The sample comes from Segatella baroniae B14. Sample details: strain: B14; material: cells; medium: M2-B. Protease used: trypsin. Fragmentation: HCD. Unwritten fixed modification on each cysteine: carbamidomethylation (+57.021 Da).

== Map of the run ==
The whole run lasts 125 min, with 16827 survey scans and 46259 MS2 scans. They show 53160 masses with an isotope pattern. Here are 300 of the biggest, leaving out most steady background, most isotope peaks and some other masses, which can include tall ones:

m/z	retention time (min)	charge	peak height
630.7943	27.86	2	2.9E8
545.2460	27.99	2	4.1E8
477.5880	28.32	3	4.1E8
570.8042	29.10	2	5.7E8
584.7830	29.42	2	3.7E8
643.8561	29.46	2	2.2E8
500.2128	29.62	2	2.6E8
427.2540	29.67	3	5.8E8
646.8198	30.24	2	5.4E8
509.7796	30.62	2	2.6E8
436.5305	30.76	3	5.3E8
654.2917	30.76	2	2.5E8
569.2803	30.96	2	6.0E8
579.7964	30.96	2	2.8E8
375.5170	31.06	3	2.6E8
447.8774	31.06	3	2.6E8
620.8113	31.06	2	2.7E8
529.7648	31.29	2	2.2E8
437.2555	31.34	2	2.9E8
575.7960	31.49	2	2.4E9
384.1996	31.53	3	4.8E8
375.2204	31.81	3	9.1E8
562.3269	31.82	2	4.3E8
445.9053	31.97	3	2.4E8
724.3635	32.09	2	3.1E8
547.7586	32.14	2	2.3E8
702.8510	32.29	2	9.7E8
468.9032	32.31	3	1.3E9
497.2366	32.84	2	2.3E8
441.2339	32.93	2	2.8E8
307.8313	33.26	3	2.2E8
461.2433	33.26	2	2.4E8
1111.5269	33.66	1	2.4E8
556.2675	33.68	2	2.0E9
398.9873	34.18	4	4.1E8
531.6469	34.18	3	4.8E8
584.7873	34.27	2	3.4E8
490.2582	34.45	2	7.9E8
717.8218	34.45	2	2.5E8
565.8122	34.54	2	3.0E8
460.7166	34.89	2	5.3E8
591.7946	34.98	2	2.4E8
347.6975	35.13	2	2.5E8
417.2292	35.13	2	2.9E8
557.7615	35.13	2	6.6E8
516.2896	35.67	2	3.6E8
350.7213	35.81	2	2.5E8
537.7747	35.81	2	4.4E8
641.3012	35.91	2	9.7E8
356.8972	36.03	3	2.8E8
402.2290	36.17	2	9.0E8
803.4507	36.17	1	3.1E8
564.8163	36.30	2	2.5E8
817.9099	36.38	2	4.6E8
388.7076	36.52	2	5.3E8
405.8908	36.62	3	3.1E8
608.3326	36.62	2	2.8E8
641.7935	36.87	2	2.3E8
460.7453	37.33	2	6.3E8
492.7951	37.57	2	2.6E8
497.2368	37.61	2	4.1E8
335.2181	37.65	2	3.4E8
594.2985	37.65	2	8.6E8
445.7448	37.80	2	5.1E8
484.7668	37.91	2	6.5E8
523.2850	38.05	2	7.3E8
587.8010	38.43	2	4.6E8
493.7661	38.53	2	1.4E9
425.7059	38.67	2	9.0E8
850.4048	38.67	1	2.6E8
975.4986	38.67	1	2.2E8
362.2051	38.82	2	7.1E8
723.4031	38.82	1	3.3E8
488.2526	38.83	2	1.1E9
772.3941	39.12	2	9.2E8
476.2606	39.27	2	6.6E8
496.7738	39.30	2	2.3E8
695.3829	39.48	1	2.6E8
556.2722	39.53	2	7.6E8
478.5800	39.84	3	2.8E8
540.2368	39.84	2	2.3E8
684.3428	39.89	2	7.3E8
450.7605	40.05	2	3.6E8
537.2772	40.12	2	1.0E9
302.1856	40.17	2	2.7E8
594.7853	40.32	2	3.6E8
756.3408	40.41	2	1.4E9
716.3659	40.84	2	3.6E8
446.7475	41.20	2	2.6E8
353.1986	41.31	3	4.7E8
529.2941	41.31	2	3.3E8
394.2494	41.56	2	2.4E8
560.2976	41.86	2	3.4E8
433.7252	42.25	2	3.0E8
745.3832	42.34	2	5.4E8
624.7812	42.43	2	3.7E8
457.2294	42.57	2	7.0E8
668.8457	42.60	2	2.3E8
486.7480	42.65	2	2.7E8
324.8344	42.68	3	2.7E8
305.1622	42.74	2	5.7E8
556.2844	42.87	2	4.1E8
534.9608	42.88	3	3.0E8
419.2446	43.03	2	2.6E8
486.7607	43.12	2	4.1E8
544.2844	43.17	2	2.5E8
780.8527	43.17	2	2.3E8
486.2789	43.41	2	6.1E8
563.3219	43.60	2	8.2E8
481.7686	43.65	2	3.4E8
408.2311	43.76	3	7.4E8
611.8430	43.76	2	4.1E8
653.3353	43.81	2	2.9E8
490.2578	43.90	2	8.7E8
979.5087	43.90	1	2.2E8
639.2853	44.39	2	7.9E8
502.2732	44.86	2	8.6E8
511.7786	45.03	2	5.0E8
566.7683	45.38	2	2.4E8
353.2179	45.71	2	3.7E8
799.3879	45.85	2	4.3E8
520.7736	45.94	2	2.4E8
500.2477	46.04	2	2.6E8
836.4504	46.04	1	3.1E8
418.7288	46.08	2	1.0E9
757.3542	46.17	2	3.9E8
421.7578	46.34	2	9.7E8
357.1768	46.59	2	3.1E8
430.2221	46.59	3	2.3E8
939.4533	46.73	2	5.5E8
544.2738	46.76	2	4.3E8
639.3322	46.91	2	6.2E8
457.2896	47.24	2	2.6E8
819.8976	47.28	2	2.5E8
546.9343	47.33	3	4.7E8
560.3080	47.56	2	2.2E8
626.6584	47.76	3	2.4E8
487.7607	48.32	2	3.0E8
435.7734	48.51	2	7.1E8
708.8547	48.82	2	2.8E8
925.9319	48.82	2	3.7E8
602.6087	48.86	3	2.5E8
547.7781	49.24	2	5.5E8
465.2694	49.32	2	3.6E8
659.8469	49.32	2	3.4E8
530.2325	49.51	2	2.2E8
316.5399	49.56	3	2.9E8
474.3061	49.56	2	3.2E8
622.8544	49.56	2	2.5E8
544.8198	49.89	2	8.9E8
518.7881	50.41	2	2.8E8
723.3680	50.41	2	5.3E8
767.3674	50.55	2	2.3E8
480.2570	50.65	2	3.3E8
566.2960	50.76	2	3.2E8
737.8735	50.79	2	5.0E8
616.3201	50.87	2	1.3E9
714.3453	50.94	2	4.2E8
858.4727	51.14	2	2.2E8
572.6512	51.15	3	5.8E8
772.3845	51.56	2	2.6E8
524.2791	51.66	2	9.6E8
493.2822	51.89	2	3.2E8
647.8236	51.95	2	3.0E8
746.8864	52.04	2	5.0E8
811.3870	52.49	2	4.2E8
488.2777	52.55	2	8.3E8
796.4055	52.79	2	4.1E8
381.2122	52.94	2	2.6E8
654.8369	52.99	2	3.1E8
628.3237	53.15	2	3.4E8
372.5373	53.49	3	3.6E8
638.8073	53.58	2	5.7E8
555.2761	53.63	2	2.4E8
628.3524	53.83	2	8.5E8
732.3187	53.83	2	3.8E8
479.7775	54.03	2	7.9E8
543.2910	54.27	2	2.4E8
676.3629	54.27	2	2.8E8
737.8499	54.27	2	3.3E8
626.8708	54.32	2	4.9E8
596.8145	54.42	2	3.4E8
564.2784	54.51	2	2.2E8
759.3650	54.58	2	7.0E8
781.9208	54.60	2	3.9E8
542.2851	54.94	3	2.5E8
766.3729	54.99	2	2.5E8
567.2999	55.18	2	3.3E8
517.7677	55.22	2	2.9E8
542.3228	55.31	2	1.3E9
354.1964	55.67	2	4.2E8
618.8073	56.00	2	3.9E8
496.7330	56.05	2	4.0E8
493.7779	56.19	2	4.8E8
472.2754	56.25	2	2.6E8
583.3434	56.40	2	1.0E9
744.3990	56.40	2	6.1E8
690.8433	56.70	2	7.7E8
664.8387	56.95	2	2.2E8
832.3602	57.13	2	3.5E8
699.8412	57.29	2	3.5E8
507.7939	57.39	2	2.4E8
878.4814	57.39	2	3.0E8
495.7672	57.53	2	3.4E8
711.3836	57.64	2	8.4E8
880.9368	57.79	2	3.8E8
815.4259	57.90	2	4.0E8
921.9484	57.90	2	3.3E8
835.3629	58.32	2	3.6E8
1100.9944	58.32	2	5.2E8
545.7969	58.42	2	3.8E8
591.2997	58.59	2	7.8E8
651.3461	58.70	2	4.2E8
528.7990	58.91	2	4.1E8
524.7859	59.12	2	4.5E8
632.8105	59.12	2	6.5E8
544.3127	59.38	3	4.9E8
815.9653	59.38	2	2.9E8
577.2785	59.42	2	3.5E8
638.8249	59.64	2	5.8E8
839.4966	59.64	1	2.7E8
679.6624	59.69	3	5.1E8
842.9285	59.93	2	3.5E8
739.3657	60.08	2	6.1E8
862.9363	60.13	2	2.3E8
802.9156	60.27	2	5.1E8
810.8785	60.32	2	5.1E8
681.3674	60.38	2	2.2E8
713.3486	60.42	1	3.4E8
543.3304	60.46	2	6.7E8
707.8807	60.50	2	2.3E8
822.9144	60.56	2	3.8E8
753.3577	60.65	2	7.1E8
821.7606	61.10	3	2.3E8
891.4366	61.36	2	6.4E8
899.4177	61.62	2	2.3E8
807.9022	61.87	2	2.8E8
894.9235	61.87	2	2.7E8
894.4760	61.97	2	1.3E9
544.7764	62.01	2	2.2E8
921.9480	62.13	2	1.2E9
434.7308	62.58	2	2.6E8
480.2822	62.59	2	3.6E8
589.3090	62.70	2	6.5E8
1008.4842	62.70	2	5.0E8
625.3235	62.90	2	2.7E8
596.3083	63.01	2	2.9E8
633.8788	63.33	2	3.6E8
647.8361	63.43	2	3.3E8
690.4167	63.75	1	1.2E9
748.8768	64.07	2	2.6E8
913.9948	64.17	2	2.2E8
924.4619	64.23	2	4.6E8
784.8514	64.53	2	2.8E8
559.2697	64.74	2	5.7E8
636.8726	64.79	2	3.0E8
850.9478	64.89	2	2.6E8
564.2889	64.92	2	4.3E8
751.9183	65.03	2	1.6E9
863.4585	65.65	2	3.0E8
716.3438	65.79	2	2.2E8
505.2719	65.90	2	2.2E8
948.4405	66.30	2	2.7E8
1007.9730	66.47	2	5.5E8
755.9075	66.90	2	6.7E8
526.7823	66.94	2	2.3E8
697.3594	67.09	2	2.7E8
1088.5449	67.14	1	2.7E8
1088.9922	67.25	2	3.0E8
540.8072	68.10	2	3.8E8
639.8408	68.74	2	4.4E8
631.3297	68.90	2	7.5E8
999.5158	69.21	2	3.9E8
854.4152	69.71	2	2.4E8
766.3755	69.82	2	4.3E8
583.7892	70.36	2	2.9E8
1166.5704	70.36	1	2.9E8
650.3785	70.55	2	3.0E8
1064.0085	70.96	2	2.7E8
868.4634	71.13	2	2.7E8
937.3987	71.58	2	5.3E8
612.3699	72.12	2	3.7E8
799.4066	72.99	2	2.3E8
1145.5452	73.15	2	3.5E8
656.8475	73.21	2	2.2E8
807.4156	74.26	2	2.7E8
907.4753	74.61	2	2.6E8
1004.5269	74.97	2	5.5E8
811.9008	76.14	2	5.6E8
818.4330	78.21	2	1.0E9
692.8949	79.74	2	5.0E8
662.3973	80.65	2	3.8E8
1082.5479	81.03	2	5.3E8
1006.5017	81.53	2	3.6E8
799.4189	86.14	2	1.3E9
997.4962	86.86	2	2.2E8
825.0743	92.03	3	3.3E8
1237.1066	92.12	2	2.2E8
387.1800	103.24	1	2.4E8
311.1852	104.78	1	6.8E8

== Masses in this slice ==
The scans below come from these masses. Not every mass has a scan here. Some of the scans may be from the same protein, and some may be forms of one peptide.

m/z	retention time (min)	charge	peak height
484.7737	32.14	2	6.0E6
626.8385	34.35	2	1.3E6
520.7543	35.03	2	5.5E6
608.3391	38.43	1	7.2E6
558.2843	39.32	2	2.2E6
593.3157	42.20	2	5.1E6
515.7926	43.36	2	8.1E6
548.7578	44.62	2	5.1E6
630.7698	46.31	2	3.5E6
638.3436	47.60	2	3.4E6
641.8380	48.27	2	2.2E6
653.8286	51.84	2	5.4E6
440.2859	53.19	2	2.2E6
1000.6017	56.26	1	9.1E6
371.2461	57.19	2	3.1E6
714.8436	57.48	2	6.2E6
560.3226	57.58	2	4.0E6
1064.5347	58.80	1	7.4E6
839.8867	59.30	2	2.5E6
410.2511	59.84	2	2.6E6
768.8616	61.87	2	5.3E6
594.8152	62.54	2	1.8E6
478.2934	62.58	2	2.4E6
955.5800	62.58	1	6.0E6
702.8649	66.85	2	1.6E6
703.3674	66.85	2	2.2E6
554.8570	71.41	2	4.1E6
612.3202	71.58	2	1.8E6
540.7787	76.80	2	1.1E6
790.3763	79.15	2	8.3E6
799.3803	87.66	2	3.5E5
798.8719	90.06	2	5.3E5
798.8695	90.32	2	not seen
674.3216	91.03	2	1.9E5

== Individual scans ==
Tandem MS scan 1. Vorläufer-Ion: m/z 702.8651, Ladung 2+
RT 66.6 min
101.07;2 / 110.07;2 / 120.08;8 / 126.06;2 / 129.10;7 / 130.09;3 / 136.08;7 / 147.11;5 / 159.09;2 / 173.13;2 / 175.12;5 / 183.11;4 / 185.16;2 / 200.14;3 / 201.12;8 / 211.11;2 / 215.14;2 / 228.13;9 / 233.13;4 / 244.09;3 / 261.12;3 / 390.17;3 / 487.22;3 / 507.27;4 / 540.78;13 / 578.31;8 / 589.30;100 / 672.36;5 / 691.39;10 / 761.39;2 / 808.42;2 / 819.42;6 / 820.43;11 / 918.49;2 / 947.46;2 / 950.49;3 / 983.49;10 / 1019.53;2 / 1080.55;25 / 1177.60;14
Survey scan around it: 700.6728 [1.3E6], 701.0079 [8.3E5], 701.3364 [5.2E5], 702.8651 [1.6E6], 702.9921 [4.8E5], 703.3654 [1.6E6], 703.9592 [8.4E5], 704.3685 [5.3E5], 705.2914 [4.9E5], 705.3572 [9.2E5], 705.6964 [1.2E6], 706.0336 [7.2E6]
Peak assignments: imm. F (120.08) | imm. Y (136.08) | y1 (175.12) | a2 (200.14) | b2-NH3 (211.11) | b2 (228.13) | int(PY-CO) (233.13) | int(PY) (261.12) | int(PYE) (390.17) | int(PPYE) (487.22) | y4 (507.27) | y9++ (540.78) | y5 (578.31) | y10++ (589.30) | y6 (691.39) | y7 (820.43) | y8 (983.49) | y9 (1080.55) | y10 (1177.60)
Peptide matches:
- LNPPYELAFNAR, probability 0.99

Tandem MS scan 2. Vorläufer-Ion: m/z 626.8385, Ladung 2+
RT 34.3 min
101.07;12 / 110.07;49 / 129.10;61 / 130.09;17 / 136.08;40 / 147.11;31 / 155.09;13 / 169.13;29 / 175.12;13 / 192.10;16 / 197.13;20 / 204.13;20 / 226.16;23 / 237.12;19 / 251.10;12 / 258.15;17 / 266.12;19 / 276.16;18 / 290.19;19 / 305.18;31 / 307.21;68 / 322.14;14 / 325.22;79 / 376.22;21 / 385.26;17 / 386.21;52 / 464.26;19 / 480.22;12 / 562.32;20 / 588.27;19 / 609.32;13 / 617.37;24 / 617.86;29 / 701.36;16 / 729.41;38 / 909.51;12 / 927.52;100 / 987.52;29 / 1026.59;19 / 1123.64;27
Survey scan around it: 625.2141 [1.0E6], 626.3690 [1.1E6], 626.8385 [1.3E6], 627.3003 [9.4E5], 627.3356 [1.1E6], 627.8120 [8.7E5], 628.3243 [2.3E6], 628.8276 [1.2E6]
Peak assignments: imm. Q (101.07) | imm. H (110.07) | y1-H2O (129.10) | y1-NH3 (130.09) | y1 (147.11) | y5-NH3++ (258.15) | b2 (266.12) | b4 (480.22)
Peptide matches:
- HQDVLQASQVK, probability 0.90

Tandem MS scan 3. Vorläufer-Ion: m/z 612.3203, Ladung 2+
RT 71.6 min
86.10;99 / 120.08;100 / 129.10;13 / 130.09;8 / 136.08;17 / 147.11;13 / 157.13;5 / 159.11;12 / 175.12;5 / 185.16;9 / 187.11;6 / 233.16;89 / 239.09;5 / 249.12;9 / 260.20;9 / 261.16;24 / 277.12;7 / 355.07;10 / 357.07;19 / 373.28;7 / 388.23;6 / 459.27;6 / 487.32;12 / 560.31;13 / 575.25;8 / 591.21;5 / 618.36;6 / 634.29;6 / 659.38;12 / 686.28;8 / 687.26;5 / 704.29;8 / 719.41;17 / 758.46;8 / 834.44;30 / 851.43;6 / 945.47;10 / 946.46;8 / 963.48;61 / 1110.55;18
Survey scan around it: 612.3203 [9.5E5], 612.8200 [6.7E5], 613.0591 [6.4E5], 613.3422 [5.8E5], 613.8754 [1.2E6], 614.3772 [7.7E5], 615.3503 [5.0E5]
Peak assignments: imm. L/I (86.10) | imm. F (120.08) | y1-H2O (129.10) | y1-NH3 (130.09) | y1 (147.11) | a2 (233.16) | int(FE-CO) (249.12) | y2 (260.20) | b2 (261.16) | int(FE) (277.12) | y3 (373.28) | y4 (487.32) | y5 (618.36) | y6 (719.41) | y7 (834.44) | y8-H2O (945.47) | y8-NH3 (946.46) | y8 (963.48) | y9 (1110.55)
Peptide matches:
- LFEDTMNLLK, probability 0.99

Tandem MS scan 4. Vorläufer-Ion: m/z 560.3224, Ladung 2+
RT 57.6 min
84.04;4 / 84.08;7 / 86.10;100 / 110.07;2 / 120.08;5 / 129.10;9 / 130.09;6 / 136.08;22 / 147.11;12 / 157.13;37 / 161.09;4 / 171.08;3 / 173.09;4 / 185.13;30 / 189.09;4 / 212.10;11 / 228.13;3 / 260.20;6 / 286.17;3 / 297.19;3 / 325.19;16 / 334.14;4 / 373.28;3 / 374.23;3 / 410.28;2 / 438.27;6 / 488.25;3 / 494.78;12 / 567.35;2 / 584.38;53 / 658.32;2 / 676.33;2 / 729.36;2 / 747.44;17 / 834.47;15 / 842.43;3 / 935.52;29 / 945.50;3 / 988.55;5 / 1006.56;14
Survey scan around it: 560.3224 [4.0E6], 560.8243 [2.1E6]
Peak assignments: imm. K-NH3 (84.08) | imm. L/I (86.10) | y1-H2O (129.10) | y1-NH3 (130.09) | imm. Y (136.08) | y1 (147.11) | a2 (157.13) | int(TS-CO) (161.09) | int(TS-H2O) (171.08) | int(AT) (173.09) | b2 (185.13) | int(TS) (189.09) | int(PN) (212.10) | int(NI) (228.13) | y2 (260.20) | b3 (286.17) | int(PNI) (325.19) | y3 (373.28) | y6++ (374.23) | int(PNIL) (438.27) | int(YPNI) (488.25) | y9-H2O++ (494.78) | y5-NH3 (567.35) | y5 (584.38) | b7-H2O (729.36) | y6 (747.44) | y7 (834.47) | b8-H2O (842.43) | y8 (935.52) | y9-H2O (988.55) | y9 (1006.56)
Peptide matches:
- IATSYPNILK, probability 0.99

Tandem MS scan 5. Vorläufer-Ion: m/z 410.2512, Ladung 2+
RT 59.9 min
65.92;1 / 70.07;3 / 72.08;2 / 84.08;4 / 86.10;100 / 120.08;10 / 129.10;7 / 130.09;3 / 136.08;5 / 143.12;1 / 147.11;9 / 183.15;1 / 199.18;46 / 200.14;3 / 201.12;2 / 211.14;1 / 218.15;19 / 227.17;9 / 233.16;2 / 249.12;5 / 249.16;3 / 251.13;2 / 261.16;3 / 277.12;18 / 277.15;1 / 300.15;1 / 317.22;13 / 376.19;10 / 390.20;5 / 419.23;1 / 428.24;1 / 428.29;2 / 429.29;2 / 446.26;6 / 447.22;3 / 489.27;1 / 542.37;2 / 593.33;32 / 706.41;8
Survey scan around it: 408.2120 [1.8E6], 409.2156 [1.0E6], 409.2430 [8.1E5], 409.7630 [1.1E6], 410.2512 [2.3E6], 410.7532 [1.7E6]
Peak assignments: imm. V (72.08) | imm. K-NH3 (84.08) | imm. L/I (86.10) | imm. F (120.08) | y1-H2O (129.10) | y1-NH3 (130.09) | y1 (147.11) | a2 (199.18) | y2-H2O (200.14) | y2-NH3 (201.12) | y2 (218.15) | b2 (227.17) | int(LF-CO) (233.16) | int(FE-CO) (249.12) | int(LF) (261.16) | int(FE) (277.12) | int(EVA) (300.15) | y3 (317.22) | int(FEV) (376.19) | int(LFE) (390.20) | y4 (446.26) | int(LFEV) (489.27) | y5 (593.33) | y6 (706.41)
Peptide matches:
- LLFEVAK, probability 0.99

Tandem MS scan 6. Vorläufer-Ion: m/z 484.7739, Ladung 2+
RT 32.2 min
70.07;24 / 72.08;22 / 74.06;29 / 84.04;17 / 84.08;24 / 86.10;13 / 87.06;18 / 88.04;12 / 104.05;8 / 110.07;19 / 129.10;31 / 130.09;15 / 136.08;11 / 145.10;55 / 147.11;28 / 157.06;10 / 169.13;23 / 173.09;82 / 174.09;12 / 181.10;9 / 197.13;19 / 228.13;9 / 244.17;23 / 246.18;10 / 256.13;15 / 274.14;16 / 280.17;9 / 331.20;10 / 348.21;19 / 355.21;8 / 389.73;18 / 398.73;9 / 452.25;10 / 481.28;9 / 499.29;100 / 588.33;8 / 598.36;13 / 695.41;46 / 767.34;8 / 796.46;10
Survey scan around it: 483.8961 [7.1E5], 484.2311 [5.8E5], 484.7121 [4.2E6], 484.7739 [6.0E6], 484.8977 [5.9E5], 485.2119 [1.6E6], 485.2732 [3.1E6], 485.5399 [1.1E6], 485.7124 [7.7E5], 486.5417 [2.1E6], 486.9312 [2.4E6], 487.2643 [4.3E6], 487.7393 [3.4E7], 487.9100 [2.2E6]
Peak assignments: imm. P (70.07) | imm. V (72.08) | a1 (74.06) | imm. K-NH3 (84.08) | y1-H2O (129.10) | y1-NH3 (130.09) | a2 (145.10) | y1 (147.11) | int(PV-CO) (169.13) | b2 (173.09) | int(PV) (197.13) | y2 (244.17) | b3-H2O (256.13) | b3 (274.14) | y3 (331.20) | y7++ (348.21) | y8-H2O++ (389.73) | y8++ (398.73) | b5-H2O (452.25) | y5-H2O (481.28) | y5 (499.29) | y6 (598.36) | y7 (695.41) | y8 (796.46)
Peptide matches:
- TATPVPASPK, probability 0.99

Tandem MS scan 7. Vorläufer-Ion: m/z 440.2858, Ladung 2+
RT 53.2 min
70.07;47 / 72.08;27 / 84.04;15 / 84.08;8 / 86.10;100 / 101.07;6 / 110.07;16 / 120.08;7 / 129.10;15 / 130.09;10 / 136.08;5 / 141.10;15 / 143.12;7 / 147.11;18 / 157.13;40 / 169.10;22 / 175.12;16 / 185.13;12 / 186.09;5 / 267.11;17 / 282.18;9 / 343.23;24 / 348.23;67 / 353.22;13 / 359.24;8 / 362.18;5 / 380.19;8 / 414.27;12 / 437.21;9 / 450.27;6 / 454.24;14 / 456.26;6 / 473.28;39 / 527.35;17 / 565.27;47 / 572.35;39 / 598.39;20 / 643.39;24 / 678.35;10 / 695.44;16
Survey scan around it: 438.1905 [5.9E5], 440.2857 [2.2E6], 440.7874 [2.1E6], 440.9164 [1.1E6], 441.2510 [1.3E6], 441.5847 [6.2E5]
Peak assignments: imm. P (70.07) | imm. V (72.08) | imm. K-NH3 (84.08) | imm. L/I (86.10) | y1-H2O (129.10) | y1-NH3 (130.09) | int(PA-CO) (141.10) | y1 (147.11) | a2 (157.13) | int(PA) (169.10) | b2 (185.13) | b3 (282.18) | y3 (343.23) | y7++ (348.23) | b4 (353.22) | y4 (414.27) | int(PAIAP) (450.27) | y5 (527.35) | y6 (598.39) | y7 (695.44)
Peptide matches:
- ALPAIAPVK, probability 0.99
Likely interfering peptide: HEIGQIAVNALR (3+, m/z 440.92): y1 (175.12) | b2 (267.11) | y3 (359.24) | b3 (380.19) | b4 (437.21) | y4 (473.28) | b5 (565.27) | y5 (572.35) | y6 (643.39) | b6 (678.35)

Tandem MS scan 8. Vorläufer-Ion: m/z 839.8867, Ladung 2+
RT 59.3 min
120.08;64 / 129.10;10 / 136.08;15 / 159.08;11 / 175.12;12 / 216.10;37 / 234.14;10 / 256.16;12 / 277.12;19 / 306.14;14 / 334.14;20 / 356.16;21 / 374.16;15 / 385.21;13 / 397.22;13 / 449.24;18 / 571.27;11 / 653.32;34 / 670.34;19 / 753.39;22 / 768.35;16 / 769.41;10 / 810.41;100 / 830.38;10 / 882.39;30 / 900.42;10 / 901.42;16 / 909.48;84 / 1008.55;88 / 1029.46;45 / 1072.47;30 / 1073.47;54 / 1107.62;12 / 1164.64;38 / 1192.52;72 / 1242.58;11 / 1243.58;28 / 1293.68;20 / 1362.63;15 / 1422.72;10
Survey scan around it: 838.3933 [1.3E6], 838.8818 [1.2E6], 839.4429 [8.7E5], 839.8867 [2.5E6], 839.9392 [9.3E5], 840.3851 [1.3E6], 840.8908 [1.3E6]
Peak assignments: imm. F (120.08) | y1-H2O (129.10) | imm. Y (136.08) | b2 (216.10) | b4-H2O (356.16) | b4 (374.16) | y4 (449.24) | y6 (653.32) | y7 (768.35) | y8 (882.39) | y9 (1029.46) | y10 (1192.52) | y12 (1362.63)
Peptide matches:
- TNTGIYFNDGFSNTK, probability 0.99
Likely interfering peptide: AAIEEGVVVGGGSTYIR (2+, m/z 839.44): y1 (175.12) | b3 (256.16) | b4 (385.21) | b6 (571.27) | b7 (670.34) | y7 (753.39) | b8 (769.41) | y8 (810.41) | y9 (909.48) | y10 (1008.55) | y11 (1107.62) | y12 (1164.64) | y13 (1293.68) | y14 (1422.72)

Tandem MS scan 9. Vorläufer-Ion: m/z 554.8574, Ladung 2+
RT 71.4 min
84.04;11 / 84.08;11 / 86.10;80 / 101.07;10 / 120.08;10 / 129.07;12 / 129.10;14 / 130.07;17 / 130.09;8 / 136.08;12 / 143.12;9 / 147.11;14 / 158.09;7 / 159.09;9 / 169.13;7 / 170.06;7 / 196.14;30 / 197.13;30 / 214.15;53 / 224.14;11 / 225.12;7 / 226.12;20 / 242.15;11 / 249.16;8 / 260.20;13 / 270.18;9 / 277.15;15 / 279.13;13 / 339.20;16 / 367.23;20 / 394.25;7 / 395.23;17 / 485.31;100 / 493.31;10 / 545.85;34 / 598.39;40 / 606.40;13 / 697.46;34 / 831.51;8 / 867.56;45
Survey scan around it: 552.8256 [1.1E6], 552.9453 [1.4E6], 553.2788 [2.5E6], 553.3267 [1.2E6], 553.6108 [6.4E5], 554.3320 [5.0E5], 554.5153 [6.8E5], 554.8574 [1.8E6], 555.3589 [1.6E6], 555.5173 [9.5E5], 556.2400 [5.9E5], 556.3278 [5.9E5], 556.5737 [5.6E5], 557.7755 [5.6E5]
Peak assignments: imm. Q-NH3 (84.04) | imm. K-NH3 (84.08) | imm. L/I (86.10) | a1 (101.07) | y1-H2O (129.10) | y1-NH3 (130.09) | y1 (147.11) | a2 (214.15) | b2-H2O (224.14) | b2-NH3 (225.12) | int(PQ) (226.12) | b2 (242.15) | y2 (260.20) | int(GLV) (270.18) | int(LPQ) (339.20) | b4-H2O (394.25) | b4-NH3 (395.23) | y4 (485.31) | b5-H2O (493.31) | prec-H2O++ (545.85) | y5 (598.39) | b6-H2O (606.40) | y6 (697.46) | b8-H2O (831.51) | y8 (867.56)
Peptide matches:
- QIGLVLPQLK, probability 0.99

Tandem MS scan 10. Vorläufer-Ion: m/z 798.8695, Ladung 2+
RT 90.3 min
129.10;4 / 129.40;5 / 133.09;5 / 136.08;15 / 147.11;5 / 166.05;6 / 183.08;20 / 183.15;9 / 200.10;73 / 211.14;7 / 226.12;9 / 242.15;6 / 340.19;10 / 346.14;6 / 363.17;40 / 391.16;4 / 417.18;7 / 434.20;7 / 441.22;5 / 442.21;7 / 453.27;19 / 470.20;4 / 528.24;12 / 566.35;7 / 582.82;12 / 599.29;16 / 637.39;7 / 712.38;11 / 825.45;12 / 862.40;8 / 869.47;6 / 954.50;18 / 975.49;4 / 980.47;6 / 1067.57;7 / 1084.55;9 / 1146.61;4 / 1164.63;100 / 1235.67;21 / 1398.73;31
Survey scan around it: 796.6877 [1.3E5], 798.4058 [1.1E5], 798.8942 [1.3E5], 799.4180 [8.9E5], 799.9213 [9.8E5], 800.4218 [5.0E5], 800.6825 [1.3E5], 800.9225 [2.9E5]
Peak assignments: y1-H2O (129.10) | imm. Y (136.08) | y1 (147.11) | y3 (470.20) | b5-H2O (599.29) | b6-H2O (712.38) | b8 (980.47)
Peptide matches:
- KMLEDIYSFYCK, probability 0.45
Likely interfering peptide: AQYAPIELIASYMK (2+, m/z 799.42): b2 (200.10) | b3 (363.17) | b4 (434.20) | y3 (441.22) | y4 (528.24) | y7 (825.45) | y8 (954.50) | y10 (1164.63) | y11 (1235.67) | y12 (1398.73)

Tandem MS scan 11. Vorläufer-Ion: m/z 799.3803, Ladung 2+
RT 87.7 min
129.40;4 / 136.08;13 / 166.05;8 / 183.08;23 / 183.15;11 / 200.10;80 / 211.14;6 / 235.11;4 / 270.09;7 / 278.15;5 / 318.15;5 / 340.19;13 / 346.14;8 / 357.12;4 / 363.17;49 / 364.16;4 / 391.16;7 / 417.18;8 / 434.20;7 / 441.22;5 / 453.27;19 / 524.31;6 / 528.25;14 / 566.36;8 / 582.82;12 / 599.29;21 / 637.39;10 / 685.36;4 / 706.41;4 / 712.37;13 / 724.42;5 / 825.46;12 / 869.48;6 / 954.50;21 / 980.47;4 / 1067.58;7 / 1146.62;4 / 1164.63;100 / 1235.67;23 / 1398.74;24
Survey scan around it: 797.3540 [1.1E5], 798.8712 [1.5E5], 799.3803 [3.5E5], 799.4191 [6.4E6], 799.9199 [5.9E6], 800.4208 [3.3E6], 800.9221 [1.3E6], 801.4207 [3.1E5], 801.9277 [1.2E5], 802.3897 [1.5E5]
Peak assignments: imm. Y (136.08) | b5-H2O (599.29) | b6-H2O (712.37) | b8 (980.47)
Peptide matches:
- KMLEDIYSFYCK with an M+1 precursor, probability 0.50

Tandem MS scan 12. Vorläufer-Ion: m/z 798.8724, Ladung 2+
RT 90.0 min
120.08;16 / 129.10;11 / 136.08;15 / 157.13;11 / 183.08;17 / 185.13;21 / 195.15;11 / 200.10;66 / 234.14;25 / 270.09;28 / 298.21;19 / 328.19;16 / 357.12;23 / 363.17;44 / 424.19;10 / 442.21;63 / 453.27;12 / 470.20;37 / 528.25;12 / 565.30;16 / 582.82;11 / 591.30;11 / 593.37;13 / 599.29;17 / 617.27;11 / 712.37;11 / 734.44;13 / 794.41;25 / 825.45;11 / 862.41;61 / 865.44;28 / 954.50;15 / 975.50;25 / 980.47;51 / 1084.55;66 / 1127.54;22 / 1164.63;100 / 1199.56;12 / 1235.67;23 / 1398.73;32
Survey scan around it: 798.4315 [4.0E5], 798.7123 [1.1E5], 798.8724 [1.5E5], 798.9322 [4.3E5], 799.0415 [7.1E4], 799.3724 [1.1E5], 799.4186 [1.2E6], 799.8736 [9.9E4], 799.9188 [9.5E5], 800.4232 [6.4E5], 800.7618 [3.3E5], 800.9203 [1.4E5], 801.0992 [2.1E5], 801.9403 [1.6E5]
Peak assignments: imm. F (120.08) | y1-H2O (129.10) | imm. Y (136.08) | y3 (470.20) | b5-H2O (599.29) | y4 (617.27) | b6-H2O (712.37) | b8 (980.47) | b9 (1127.54)
Peptide matches:
- KMLEDIYSFYCK, probability 0.40
Likely interfering peptide: AQYAPIELIASYMK (2+, m/z 799.42): b2 (200.10) | b3 (363.17) | y4 (528.25) | y7 (825.45) | y8 (954.50) | y10 (1164.63) | y11 (1235.67) | y12 (1398.73)

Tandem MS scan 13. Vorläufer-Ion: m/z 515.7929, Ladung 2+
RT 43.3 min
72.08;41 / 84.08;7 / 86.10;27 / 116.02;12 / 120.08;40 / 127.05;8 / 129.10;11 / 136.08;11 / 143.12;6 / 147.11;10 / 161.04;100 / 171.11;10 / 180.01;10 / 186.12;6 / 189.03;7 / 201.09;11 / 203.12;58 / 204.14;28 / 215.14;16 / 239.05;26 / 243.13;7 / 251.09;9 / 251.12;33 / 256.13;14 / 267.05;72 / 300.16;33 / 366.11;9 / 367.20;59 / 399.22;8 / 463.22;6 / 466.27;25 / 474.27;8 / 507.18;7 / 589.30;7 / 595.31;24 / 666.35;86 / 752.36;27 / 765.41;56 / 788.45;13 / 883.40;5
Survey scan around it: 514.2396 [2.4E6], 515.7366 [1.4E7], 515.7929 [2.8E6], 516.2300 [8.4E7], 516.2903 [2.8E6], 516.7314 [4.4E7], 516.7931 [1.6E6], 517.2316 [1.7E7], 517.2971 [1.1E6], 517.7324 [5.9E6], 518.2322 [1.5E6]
Peak assignments: imm. K-NH3 (84.08) | imm. L/I (86.10) | y1-H2O (129.10) | y1 (147.11) | a2 (215.14) | b2 (243.13) | b3 (300.16) | y7 (788.45)
Peptide matches:
- LEGTIIQEK, probability 0.90
Likely interfering peptide: FMYDNNVK (2+, m/z 515.74): y4 (474.27) | y5 (589.30) | y6 (752.36) | y7 (883.40)

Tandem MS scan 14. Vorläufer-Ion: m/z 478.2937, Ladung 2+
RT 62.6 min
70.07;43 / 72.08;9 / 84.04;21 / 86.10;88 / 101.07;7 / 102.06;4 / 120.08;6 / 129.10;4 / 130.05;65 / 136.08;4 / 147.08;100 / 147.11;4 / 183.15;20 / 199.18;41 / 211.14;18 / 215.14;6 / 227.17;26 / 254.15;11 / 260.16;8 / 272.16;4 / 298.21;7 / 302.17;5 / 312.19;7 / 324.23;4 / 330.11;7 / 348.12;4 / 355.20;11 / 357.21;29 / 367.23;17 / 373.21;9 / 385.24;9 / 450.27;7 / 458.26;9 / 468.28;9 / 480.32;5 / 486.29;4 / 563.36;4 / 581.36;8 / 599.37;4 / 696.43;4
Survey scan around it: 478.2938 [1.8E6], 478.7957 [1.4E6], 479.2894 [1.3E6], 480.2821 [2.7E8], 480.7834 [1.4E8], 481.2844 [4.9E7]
Peak assignments: imm. P (70.07) | imm. Q-NH3 (84.04) | imm. L/I (86.10) | imm. Q (101.07) | y1-NH3 (130.05) | y1 (147.08) | int(PI-CO) (183.15) | a2 (199.18) | int(PI) (211.14) | int(IT) (215.14) | b2 (227.17) | int(IAS-H2O) (254.15) | y2 (260.16) | int(IAS) (272.16) | b3 (298.21) | int(SIT) (302.17) | int(ITP) (312.19) | y3 (357.21) | b4-H2O (367.23) | int(ASIT) (373.21) | b4 (385.24) | y4 (458.26) | b5-H2O (480.32) | b6-H2O (581.36) | b6 (599.37) | b7 (696.43)
Peptide matches:
- IIASITPIQ, probability 0.99

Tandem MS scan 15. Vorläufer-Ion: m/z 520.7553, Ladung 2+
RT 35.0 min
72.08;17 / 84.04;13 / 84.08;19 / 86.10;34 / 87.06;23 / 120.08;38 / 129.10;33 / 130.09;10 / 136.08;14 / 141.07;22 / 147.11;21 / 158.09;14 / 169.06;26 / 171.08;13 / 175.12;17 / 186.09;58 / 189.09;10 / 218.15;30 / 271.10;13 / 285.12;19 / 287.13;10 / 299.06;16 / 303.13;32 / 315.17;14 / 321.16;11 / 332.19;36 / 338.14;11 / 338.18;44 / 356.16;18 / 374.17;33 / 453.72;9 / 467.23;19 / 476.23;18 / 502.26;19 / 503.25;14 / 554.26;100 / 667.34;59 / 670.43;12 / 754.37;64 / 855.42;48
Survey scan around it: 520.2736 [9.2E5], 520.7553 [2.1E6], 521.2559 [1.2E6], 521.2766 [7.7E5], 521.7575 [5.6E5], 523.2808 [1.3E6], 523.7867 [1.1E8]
Peak assignments: imm. E-H2O (84.04) | imm. L/I (86.10) | imm. N (87.06) | imm. Y (136.08) | a2 (158.09) | b2-NH3 (169.06) | int(TS-H2O) (171.08) | y1 (175.12) | b2 (186.09) | int(TS) (189.09) | int(NTS-H2O) (285.12) | b3 (287.13) | int(NTS) (303.13) | y2-NH3 (321.16) | y2 (338.18) | b4-H2O (356.16) | b4 (374.17) | y3 (467.23) | y8-H2O++ (476.23) | y4 (554.26) | y5 (667.34) | y6 (754.37) | y7 (855.42)
Peptide matches:
- ANTSISEYR, probability 0.99

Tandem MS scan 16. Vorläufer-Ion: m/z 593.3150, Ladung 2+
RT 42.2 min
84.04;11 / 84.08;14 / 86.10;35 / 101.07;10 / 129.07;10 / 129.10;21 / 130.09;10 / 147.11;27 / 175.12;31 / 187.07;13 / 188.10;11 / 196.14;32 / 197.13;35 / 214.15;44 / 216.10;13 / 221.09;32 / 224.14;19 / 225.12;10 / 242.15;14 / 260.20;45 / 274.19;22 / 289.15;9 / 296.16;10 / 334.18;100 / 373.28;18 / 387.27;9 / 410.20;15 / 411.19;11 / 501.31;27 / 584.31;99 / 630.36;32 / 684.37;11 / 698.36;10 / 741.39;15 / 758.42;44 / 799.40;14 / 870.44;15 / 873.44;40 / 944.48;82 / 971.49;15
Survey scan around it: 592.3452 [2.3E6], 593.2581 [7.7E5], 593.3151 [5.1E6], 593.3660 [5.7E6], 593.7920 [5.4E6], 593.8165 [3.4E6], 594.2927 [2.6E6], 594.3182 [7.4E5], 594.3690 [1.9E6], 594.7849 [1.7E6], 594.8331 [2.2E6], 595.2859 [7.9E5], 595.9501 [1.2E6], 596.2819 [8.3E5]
Peak assignments: imm. E-H2O (84.04) | imm. L/I (86.10) | a1 (101.07) | y1 (175.12) | int(AD) (187.07) | a2 (214.15) | b2-H2O (224.14) | b2-NH3 (225.12) | b2 (242.15) | y2 (274.19) | b3-NH3 (296.16) | y3 (387.27) | b4-H2O (410.20) | b4-NH3 (411.19) | y4 (501.31) | prec-H2O++ (584.31) | y5 (630.36) | y6-NH3 (741.39) | y6 (758.42) | y7 (873.44) | y8 (944.48)
Peptide matches:
- QLADQENIVR, probability 0.99
Likely interfering peptide: NTTATGSLYMK (2+, m/z 593.79): y1 (147.11) | b2 (216.10) | y6 (698.36) | y7 (799.40) | y8 (870.44) | y9 (971.49)

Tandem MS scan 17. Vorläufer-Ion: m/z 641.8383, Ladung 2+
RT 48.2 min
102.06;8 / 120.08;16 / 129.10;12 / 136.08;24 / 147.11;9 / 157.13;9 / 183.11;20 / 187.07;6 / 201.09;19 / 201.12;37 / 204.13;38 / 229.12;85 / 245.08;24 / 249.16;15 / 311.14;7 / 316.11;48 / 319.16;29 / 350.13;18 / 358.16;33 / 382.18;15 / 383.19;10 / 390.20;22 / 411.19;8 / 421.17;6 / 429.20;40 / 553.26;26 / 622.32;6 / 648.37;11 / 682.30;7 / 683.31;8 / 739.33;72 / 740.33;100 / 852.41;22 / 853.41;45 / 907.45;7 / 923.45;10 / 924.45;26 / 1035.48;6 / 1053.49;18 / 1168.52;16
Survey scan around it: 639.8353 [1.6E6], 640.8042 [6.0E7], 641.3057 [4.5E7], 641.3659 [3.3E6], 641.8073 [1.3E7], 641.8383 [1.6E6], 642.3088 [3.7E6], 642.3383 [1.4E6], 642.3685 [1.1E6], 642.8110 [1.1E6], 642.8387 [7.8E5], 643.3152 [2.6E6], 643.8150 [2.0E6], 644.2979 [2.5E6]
Peak assignments: imm. E (102.06) | y1-H2O (129.10) | imm. Y (136.08) | y1 (147.11) | y2 (204.13) | a2 (249.16) | y6 (648.37)
Peptide matches:
- LYETQPAIYGK, probability 0.90
Likely interfering peptide: LDEAIGEYADGK (2+, m/z 640.80): b2 (229.12) | y3 (319.16) | b3 (358.16) | y4 (390.20) | b4 (429.20) | y5 (553.26) | y6 (682.30) | y7 (739.33) | y8 (852.41) | y9 (923.45)

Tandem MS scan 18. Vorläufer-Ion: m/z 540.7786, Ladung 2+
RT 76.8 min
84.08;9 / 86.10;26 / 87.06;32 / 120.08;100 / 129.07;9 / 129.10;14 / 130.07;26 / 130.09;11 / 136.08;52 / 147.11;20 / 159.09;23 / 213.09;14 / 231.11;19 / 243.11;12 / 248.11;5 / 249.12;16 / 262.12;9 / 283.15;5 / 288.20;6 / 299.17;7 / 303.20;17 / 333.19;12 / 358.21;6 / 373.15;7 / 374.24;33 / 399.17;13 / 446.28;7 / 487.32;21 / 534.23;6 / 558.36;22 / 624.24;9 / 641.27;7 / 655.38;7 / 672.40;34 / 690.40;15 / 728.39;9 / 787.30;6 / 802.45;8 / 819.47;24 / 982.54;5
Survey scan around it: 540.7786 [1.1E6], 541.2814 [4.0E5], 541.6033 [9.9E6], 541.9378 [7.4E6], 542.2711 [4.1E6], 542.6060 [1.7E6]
Peak assignments: imm. K-NH3 (84.08) | imm. L/I (86.10) | imm. N (87.06) | imm. F (120.08) | y1-H2O (129.10) | y1-NH3 (130.09) | y1 (147.11) | imm. W (159.09) | a2 (249.12) | y2 (333.19) | int(PFL) (358.21) | b3-H2O (373.15) | y3 (446.28) | y5 (690.40)
Peptide matches:
- EFNPFLWK, probability 0.99
Likely interfering peptide: AGNPDWYFNALAGVK (3+, m/z 541.60): b2 (129.07) | b3 (243.11) | y3 (303.20) | y4 (374.24) | y5 (487.32) | y6 (558.36) | b6 (641.27) | y7 (672.40) | y8 (819.47) | y9 (982.54)

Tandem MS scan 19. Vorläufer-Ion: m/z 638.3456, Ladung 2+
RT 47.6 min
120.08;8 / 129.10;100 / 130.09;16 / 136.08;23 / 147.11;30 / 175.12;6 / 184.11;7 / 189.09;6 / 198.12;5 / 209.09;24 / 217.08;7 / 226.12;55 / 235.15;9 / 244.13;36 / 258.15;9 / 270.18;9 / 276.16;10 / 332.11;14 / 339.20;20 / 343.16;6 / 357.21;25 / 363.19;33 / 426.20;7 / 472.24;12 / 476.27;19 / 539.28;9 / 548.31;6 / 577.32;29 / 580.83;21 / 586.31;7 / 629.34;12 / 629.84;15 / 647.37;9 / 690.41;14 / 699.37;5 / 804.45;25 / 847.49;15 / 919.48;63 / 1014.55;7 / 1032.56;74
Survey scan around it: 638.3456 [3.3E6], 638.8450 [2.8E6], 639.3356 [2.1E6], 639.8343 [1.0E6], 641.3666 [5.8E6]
Peak assignments: y1-H2O (129.10) | y1-NH3 (130.09) | y1 (147.11) | b2-H2O (226.12) | b2 (244.13) | y2-H2O (258.15) | y2 (276.16) | b3-H2O (339.20) | int(LDN) (343.16) | b3 (357.21) | y3 (363.19) | b4 (472.24) | y4 (476.27) | y5 (577.32) | y10++ (580.83) | prec-H2O++ (629.34) | prec-NH3++ (629.84) | y6 (690.41) | b6 (699.37) | y7 (804.45) | y8 (919.48) | y9-H2O (1014.55) | y9 (1032.56)
Peptide matches:
- DKLDNLTLSEK, probability 0.99
Likely interfering peptide: SEDVTVVSGSGLK (2+, m/z 639.33): b2 (217.08) | b3 (332.11) | y6 (548.31) | y7 (647.37) | y9 (847.49)

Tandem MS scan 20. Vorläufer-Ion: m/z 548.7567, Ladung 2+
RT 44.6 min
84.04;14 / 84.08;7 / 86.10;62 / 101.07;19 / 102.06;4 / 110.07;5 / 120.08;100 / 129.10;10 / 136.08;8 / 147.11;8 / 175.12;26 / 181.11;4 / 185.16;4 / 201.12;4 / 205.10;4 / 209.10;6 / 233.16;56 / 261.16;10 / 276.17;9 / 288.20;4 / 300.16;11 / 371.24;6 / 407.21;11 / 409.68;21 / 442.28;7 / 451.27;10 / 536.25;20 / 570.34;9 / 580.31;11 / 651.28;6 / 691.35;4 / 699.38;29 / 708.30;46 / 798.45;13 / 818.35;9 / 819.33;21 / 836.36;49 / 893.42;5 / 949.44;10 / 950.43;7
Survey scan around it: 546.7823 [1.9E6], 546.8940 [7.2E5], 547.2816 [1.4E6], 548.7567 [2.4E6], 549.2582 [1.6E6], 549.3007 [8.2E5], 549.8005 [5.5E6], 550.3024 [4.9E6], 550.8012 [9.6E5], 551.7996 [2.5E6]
Peak assignments: imm. E-H2O (84.04) | imm. L/I (86.10) | imm. Q (101.07) | imm. E (102.06) | imm. F (120.08) | y1 (175.12) | a2 (233.16) | b2 (261.16) | y2 (276.17) | y3 (407.21) | y7-H2O++ (409.68) | y4 (536.25) | y5 (651.28) | y6 (708.30) | y7-H2O (818.35) | y7-NH3 (819.33) | y7 (836.36) | y8 (949.44)
Peptide matches:
- FLQGDEMTR, probability 0.99
Likely interfering peptide: ADLVEQAPVR (2+, m/z 549.30): b3 (300.16) | y3 (371.24) | y4 (442.28) | y5 (570.34) | y6 (699.38) | y7 (798.45)

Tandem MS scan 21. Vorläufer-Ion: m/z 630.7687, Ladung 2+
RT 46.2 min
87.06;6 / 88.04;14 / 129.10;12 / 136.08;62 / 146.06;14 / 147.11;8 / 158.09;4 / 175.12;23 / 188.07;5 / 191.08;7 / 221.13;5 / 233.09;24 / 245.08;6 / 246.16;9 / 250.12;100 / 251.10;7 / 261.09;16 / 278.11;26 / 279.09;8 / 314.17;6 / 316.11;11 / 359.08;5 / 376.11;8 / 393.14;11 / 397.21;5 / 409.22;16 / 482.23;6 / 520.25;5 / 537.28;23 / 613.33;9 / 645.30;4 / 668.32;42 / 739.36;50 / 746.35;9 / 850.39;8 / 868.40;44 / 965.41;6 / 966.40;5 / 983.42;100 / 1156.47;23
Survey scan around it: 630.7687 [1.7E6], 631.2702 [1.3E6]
Peak assignments: a1 (87.06) | imm. D (88.04) | imm. Y (136.08) | y1-NH3 (158.09) | y1 (175.12) | int(DE) (245.08) | y2 (246.16) | a2 (250.12) | b2-NH3 (261.09) | b2 (278.11) | int(DEA) (316.11) | b3-NH3 (376.11) | b3 (393.14) | y3 (409.22) | y4-NH3 (520.25) | y4 (537.28) | y5 (668.32) | y6 (739.36) | y7-H2O (850.39) | y7 (868.40) | y8-H2O (965.41) | y8-NH3 (966.40) | y8 (983.42)
Peptide matches:
- NYDEAMQYAR, probability 0.99

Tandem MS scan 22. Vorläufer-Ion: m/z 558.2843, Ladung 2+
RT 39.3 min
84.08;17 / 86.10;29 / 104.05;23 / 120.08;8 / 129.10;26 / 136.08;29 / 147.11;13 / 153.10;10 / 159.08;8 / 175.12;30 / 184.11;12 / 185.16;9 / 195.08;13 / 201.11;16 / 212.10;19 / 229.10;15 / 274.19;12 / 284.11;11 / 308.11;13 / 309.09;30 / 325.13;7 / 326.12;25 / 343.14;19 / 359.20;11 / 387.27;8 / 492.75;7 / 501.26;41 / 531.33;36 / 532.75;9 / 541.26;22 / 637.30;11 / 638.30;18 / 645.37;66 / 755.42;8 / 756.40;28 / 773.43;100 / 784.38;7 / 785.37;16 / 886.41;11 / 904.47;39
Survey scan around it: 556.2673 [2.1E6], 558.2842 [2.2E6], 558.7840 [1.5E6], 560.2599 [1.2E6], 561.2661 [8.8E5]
Peak assignments: imm. L/I (86.10) | imm. M (104.05) | y1 (175.12) | a2 (184.11) | b2-NH3 (195.08) | b2 (212.10) | y2 (274.19) | b3-H2O (325.13) | b3-NH3 (326.12) | b3 (343.14) | y3 (387.27) | y9-NH3++ (492.75) | y9++ (501.26) | y5 (531.33) | y6 (645.37) | y7-H2O (755.42) | y7-NH3 (756.40) | y7 (773.43) | y8 (904.47)
Peptide matches:
- NPMQNGSIVR, probability 0.99

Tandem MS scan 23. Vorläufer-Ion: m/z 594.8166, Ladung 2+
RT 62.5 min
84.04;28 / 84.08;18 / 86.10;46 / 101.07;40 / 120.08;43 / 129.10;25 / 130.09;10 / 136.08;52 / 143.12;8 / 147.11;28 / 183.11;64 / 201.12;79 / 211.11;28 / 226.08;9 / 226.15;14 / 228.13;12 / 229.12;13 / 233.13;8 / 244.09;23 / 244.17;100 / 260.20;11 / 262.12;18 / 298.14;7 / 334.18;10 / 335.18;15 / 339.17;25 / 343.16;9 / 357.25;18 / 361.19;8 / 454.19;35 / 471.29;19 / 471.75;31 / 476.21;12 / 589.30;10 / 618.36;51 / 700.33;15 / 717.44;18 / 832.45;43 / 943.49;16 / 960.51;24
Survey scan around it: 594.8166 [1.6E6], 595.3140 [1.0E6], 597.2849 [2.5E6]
Peak assignments: imm. E-H2O (84.04) | imm. K-NH3 (84.08) | imm. L/I (86.10) | imm. Q (101.07) | imm. F (120.08) | y1-H2O (129.10) | y1-NH3 (130.09) | y1 (147.11) | a2 (201.12) | b2-H2O (211.11) | y2-H2O (226.15) | int(VQ) (228.13) | b2 (229.12) | int(QD) (244.09) | y2 (244.17) | int(FN) (262.12) | b3-H2O (339.17) | int(VQD) (343.16) | y3 (357.25) | int(VFN) (361.19) | b4-H2O (454.19) | y4 (471.29) | y8-H2O++ (471.75) | int(DVFN) (476.21) | y5 (618.36) | b6-H2O (700.33) | y7 (832.45) | y8-NH3 (943.49) | y8 (960.51)
Peptide matches:
- EVQDVFNLPK, probability 0.99

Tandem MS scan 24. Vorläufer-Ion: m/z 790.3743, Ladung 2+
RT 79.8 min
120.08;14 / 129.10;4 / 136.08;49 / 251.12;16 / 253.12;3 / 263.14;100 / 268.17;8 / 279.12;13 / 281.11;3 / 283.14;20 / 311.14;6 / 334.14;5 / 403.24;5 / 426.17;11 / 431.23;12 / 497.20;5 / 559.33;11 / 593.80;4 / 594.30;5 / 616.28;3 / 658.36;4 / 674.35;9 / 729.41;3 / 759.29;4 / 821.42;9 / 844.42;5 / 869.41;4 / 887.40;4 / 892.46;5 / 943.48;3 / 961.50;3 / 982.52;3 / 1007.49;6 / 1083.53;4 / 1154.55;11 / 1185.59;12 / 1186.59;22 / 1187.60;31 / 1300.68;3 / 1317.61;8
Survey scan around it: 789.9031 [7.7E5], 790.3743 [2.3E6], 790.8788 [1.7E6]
Peak assignments: imm. F (120.08) | imm. Y (136.08) | a2 (251.12) | b2 (279.12) | y5 (658.36) | y6 (821.42) | y7 (1007.49) | y8 (1154.55)
Peptide matches:
- MFFFWYKPEER, probability 0.75

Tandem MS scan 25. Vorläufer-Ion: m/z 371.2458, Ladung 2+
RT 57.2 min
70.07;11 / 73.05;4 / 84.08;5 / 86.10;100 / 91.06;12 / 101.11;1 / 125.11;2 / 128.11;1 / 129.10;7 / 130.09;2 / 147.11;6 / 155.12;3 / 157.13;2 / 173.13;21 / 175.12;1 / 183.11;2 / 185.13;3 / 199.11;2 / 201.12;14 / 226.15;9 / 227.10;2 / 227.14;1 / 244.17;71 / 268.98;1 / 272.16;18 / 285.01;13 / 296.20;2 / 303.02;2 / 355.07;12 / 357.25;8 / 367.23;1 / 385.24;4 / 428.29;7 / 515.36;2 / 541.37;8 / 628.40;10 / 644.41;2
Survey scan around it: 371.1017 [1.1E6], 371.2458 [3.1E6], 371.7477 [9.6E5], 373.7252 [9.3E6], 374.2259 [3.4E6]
Peak assignments: imm. P (70.07) | imm. K-NH3 (84.08) | imm. L/I (86.10) | imm. K (101.11) | y1-H2O (129.10) | y1-NH3 (130.09) | y1 (147.11) | int(LA-CO) (157.13) | a2 (173.13) | b2-H2O (183.11) | int(LA) (185.13) | b2 (201.12) | y2-H2O (226.15) | y2-NH3 (227.14) | y2 (244.17) | int(SLA) (272.16) | b3-H2O (296.20) | y3 (357.25) | b4-H2O (367.23) | b4 (385.24) | y4 (428.29) | y5 (541.37) | y6 (628.40)
Peptide matches:
- LSLAIPK, probability 0.99

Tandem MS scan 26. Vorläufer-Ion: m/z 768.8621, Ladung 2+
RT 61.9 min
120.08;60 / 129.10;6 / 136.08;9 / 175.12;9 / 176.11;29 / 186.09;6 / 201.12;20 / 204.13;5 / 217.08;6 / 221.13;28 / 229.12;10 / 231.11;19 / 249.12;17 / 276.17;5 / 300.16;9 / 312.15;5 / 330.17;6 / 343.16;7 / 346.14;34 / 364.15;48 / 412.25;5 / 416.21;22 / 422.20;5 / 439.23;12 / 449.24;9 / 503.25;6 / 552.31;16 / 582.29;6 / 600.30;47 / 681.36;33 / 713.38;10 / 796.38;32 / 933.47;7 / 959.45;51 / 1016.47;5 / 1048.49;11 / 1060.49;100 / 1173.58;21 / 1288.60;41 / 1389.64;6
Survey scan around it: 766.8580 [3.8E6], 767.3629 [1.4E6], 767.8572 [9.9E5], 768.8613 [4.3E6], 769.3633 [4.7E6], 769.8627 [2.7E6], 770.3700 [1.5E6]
Peak assignments: imm. F (120.08) | imm. Y (136.08) | y1 (175.12) | int(DI-CO) (201.12) | int(TD) (217.08) | a2 (221.13) | int(DI) (229.12) | b2-H2O (231.11) | b2 (249.12) | y2 (276.17) | int(TDI-H2O) (312.15) | int(TDI) (330.17) | b3-H2O (346.14) | b3 (364.15) | y3-NH3 (422.20) | y3 (439.23) | y4 (552.31) | y5 (681.36) | y6 (796.38) | y7 (959.45) | y8 (1060.49) | y9 (1173.58) | y10 (1288.60) | y11 (1389.64)
Peptide matches:
- FTDITYDEIYTR, probability 0.99

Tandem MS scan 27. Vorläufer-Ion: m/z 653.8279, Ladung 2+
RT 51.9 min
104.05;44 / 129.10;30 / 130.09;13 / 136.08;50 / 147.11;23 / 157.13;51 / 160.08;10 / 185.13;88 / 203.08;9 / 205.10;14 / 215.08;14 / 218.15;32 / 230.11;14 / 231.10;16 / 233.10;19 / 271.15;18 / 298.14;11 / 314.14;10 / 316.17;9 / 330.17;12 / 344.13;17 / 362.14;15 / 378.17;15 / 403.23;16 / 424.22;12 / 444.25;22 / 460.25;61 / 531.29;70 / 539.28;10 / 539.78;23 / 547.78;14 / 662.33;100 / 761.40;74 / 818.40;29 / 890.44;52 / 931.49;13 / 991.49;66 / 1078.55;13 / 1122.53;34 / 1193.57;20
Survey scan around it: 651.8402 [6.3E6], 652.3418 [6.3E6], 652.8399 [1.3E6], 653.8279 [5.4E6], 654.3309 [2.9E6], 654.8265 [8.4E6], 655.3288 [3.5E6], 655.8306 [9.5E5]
Peak assignments: imm. M (104.05) | y1-H2O (129.10) | y1-NH3 (130.09) | y1 (147.11) | a2 (157.13) | b2 (185.13) | int(AM) (203.08) | int(MT-CO) (205.10) | int(MT-H2O) (215.08) | y2 (218.15) | int(TE) (231.10) | int(MT) (233.10) | int(AGGQ) (314.14) | b3 (316.17) | int(TEV) (330.17) | int(MTE-H2O) (344.13) | int(MTE) (362.14) | y4 (403.23) | y5 (460.25) | y6 (531.29) | y7 (662.33) | y8 (761.40) | y9 (890.44) | y10 (991.49) | y11 (1122.53) | y12 (1193.57)
Peptide matches:
- IAMTEVMAGGQAK, probability 0.99

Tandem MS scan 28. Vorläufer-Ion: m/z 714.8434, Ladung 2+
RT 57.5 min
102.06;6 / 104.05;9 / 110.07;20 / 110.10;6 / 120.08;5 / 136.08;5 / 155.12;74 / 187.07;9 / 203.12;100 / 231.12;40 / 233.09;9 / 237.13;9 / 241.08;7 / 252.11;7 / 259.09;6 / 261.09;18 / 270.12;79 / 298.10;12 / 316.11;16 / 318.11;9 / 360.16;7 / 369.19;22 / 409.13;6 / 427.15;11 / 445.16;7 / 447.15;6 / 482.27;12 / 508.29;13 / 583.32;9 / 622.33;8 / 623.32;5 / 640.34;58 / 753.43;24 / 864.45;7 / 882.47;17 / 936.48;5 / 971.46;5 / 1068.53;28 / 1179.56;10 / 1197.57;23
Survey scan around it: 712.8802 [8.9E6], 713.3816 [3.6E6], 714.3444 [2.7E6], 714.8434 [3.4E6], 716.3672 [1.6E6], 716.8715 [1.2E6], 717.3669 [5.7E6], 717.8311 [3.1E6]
Peak assignments: imm. E (102.06) | imm. M (104.05) | imm. H (110.07) | int(EG) (187.07) | a2 (203.12) | b2 (231.12) | int(ME-CO) (233.09) | int(VH) (237.13) | int(EE-H2O) (241.08) | y2-H2O (252.11) | int(EE) (259.09) | int(ME) (261.09) | y2 (270.12) | int(EGE-H2O) (298.10) | int(EGE) (316.11) | int(MEG) (318.11) | b3 (360.16) | y3 (369.19) | int(EGEE) (445.16) | int(MEGE) (447.15) | y4 (482.27) | y5 (583.32) | y6-H2O (622.33) | y6 (640.34) | y7 (753.43) | y8-H2O (864.45) | y8 (882.47) | y10 (1068.53) | y11-H2O (1179.56) | y11 (1197.57)
Peptide matches:
- VMEGEEIGTLVHN with an M+1 precursor, probability 0.99

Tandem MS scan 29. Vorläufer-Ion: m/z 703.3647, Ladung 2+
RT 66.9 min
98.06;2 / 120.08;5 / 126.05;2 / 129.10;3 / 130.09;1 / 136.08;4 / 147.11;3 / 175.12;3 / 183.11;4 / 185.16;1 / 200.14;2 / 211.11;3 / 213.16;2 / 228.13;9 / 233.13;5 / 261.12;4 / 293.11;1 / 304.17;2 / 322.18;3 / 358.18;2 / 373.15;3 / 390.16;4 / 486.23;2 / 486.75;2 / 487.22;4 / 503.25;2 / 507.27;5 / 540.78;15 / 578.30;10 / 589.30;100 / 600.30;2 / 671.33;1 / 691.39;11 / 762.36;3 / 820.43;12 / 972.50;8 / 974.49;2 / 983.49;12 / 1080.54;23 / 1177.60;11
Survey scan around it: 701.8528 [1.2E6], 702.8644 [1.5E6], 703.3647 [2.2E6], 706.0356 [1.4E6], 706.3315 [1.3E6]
Peak assignments: imm. F (120.08) | imm. Y (136.08) | y1 (175.12) | a2 (200.14) | b2-NH3 (211.11) | b2 (228.13) | int(PY-CO) (233.13) | int(PY) (261.12) | int(YE) (293.11) | int(PPY) (358.18) | int(PYE) (390.16) | int(PPYE) (487.22) | int(PYEL) (503.25) | y4 (507.27) | y9++ (540.78) | y5 (578.30) | y10++ (589.30) | int(PPYEL) (600.30) | int(PPYELA) (671.33) | y6 (691.39) | y7 (820.43) | y8 (983.49) | y9 (1080.54) | y10 (1177.60)
Peptide matches:
- LNPPYELAFNAR with an M+1 precursor, probability 0.99

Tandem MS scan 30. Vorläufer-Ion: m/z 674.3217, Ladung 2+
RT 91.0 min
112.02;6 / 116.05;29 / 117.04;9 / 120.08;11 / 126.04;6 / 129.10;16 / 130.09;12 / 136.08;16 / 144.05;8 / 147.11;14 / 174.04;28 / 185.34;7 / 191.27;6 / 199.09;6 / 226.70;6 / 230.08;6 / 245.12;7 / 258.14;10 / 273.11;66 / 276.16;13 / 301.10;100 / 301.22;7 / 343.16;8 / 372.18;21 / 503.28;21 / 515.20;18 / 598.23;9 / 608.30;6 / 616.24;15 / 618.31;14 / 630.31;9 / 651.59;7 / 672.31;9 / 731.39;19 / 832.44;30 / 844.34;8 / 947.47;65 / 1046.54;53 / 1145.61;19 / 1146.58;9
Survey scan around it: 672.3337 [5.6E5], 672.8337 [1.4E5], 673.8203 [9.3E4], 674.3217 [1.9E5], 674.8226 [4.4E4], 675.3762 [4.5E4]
Peak assignments: nothing assigned
Peptide matches: no confident match

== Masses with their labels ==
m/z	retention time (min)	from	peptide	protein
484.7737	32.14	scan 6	TATPVPASPK	Putative tetratricopeptide repeat domain protein (D8DVT5)
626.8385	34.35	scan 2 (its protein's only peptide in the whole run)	HQDVLQASQVK	fmt (rests on one peptide)
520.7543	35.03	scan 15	ANTSISEYR	Putative tetratricopeptide repeat domain protein (D8DVT5)
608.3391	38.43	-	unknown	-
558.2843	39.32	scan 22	NPMQNGSIVR	Rhamnulose-1-phosphate aldolase (D8DYG1)
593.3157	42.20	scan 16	QLADQENIVR	Putative tetratricopeptide repeat domain protein (D8DVT5)
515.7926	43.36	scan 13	LEGTIIQEK	Putative tetratricopeptide repeat domain protein (D8DVT5)
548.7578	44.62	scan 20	FLQGDEMTR	Rhamnulose-1-phosphate aldolase (D8DYG1)
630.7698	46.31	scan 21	NYDEAMQYAR	Putative tetratricopeptide repeat domain protein (D8DVT5)
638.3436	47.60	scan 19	DKLDNLTLSEK	Putative tetratricopeptide repeat domain protein (D8DVT5)
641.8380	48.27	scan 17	LYETQPAIYGK	Putative tetratricopeptide repeat domain protein (D8DVT5)
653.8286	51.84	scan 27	IAMTEVMAGGQAK	Putative tetratricopeptide repeat domain protein (D8DVT5)
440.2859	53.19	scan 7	ALPAIAPVK	Rhamnulose-1-phosphate aldolase (D8DYG1)
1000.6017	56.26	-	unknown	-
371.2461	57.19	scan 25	LSLAIPK	hisG
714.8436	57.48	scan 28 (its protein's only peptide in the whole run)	VMEGEEIGTLVHN with an M+1 precursor	pyrH (rests on one peptide)
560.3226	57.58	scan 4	IATSYPNILK	hisG
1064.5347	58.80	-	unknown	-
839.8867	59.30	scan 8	TNTGIYFNDGFSNTK	Putative tetratricopeptide repeat domain protein (D8DVT5)
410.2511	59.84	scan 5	LLFEVAK	Putative tetratricopeptide repeat domain protein (D8DVT5)
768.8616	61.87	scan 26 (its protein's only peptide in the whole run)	FTDITYDEIYTR	pyrH (rests on one peptide)
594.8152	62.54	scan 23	EVQDVFNLPK	Rhamnulose-1-phosphate aldolase (D8DYG1)
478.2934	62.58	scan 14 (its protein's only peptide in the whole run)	IIASITPIQ	Putative phosphatase (D8DSU5) (rests on one peptide)
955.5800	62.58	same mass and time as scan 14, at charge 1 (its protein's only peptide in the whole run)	IIASITPIQ	Putative phosphatase (D8DSU5) (rests on one peptide)
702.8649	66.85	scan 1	LNPPYELAFNAR	Putative tetratricopeptide repeat domain protein (D8DVT5)
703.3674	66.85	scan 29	LNPPYELAFNAR with an M+1 precursor	Putative tetratricopeptide repeat domain protein (D8DVT5)
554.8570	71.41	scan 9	QIGLVLPQLK	Rhamnulose-1-phosphate aldolase (D8DYG1)
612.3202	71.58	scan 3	LFEDTMNLLK	hisG
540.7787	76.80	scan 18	EFNPFLWK	Putative tetratricopeptide repeat domain protein (D8DVT5)
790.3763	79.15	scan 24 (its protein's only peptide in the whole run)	MFFFWYKPEER (uncertain)	Radical SAM domain protein (D8DYW3), if the peptide is right (rests on one peptide)
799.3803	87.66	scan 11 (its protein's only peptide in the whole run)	KMLEDIYSFYCK with an M+1 precursor (uncertain)	Conserved domain protein (D8DV38), if the peptide is right (rests on one peptide)
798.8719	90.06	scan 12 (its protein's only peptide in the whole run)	KMLEDIYSFYCK (only a guess)	Conserved domain protein (D8DV38), if the peptide is right (rests on one peptide)
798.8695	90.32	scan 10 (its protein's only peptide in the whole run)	KMLEDIYSFYCK (only a guess)	Conserved domain protein (D8DV38), if the peptide is right (rests on one peptide)
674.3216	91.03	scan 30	unknown	-

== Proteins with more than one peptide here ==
- Scans 1, 5, 6, 8, 13, 15, 16, 17, 18, 19, 21, 27 and 29: 12 peptides of Putative tetratricopeptide repeat domain protein (PBR_1693, D8DVT5, Segatella baroniae). These scans cover residues 116-123, 151-161, 263-287, 589-599, 691-699, 812-818, 849-868, 957-965, 986-995 and 1043-1057 of its 1086 residues.
- Scans 3, 4 and 25: 3 peptides of ATP phosphoribosyltransferase (hisG, D8DYW0, Segatella baroniae). These scans cover residues 12-21, 92-98 and 113-122 of its 283 residues.
- Scans 7, 9, 20, 22 and 23: 5 peptides of Rhamnulose-1-phosphate aldolase (PBR_0701, D8DYG1, Segatella baroniae). These scans cover residues 52-70, 89-98, 157-165 and 260-269 of its 273 residues.
- Scans 26 and 28: 2 peptides of UMP kinase (pyrH, D8DVU3, Segatella baroniae). These scans cover residues 68-79 and 113-125 of its 125 residues.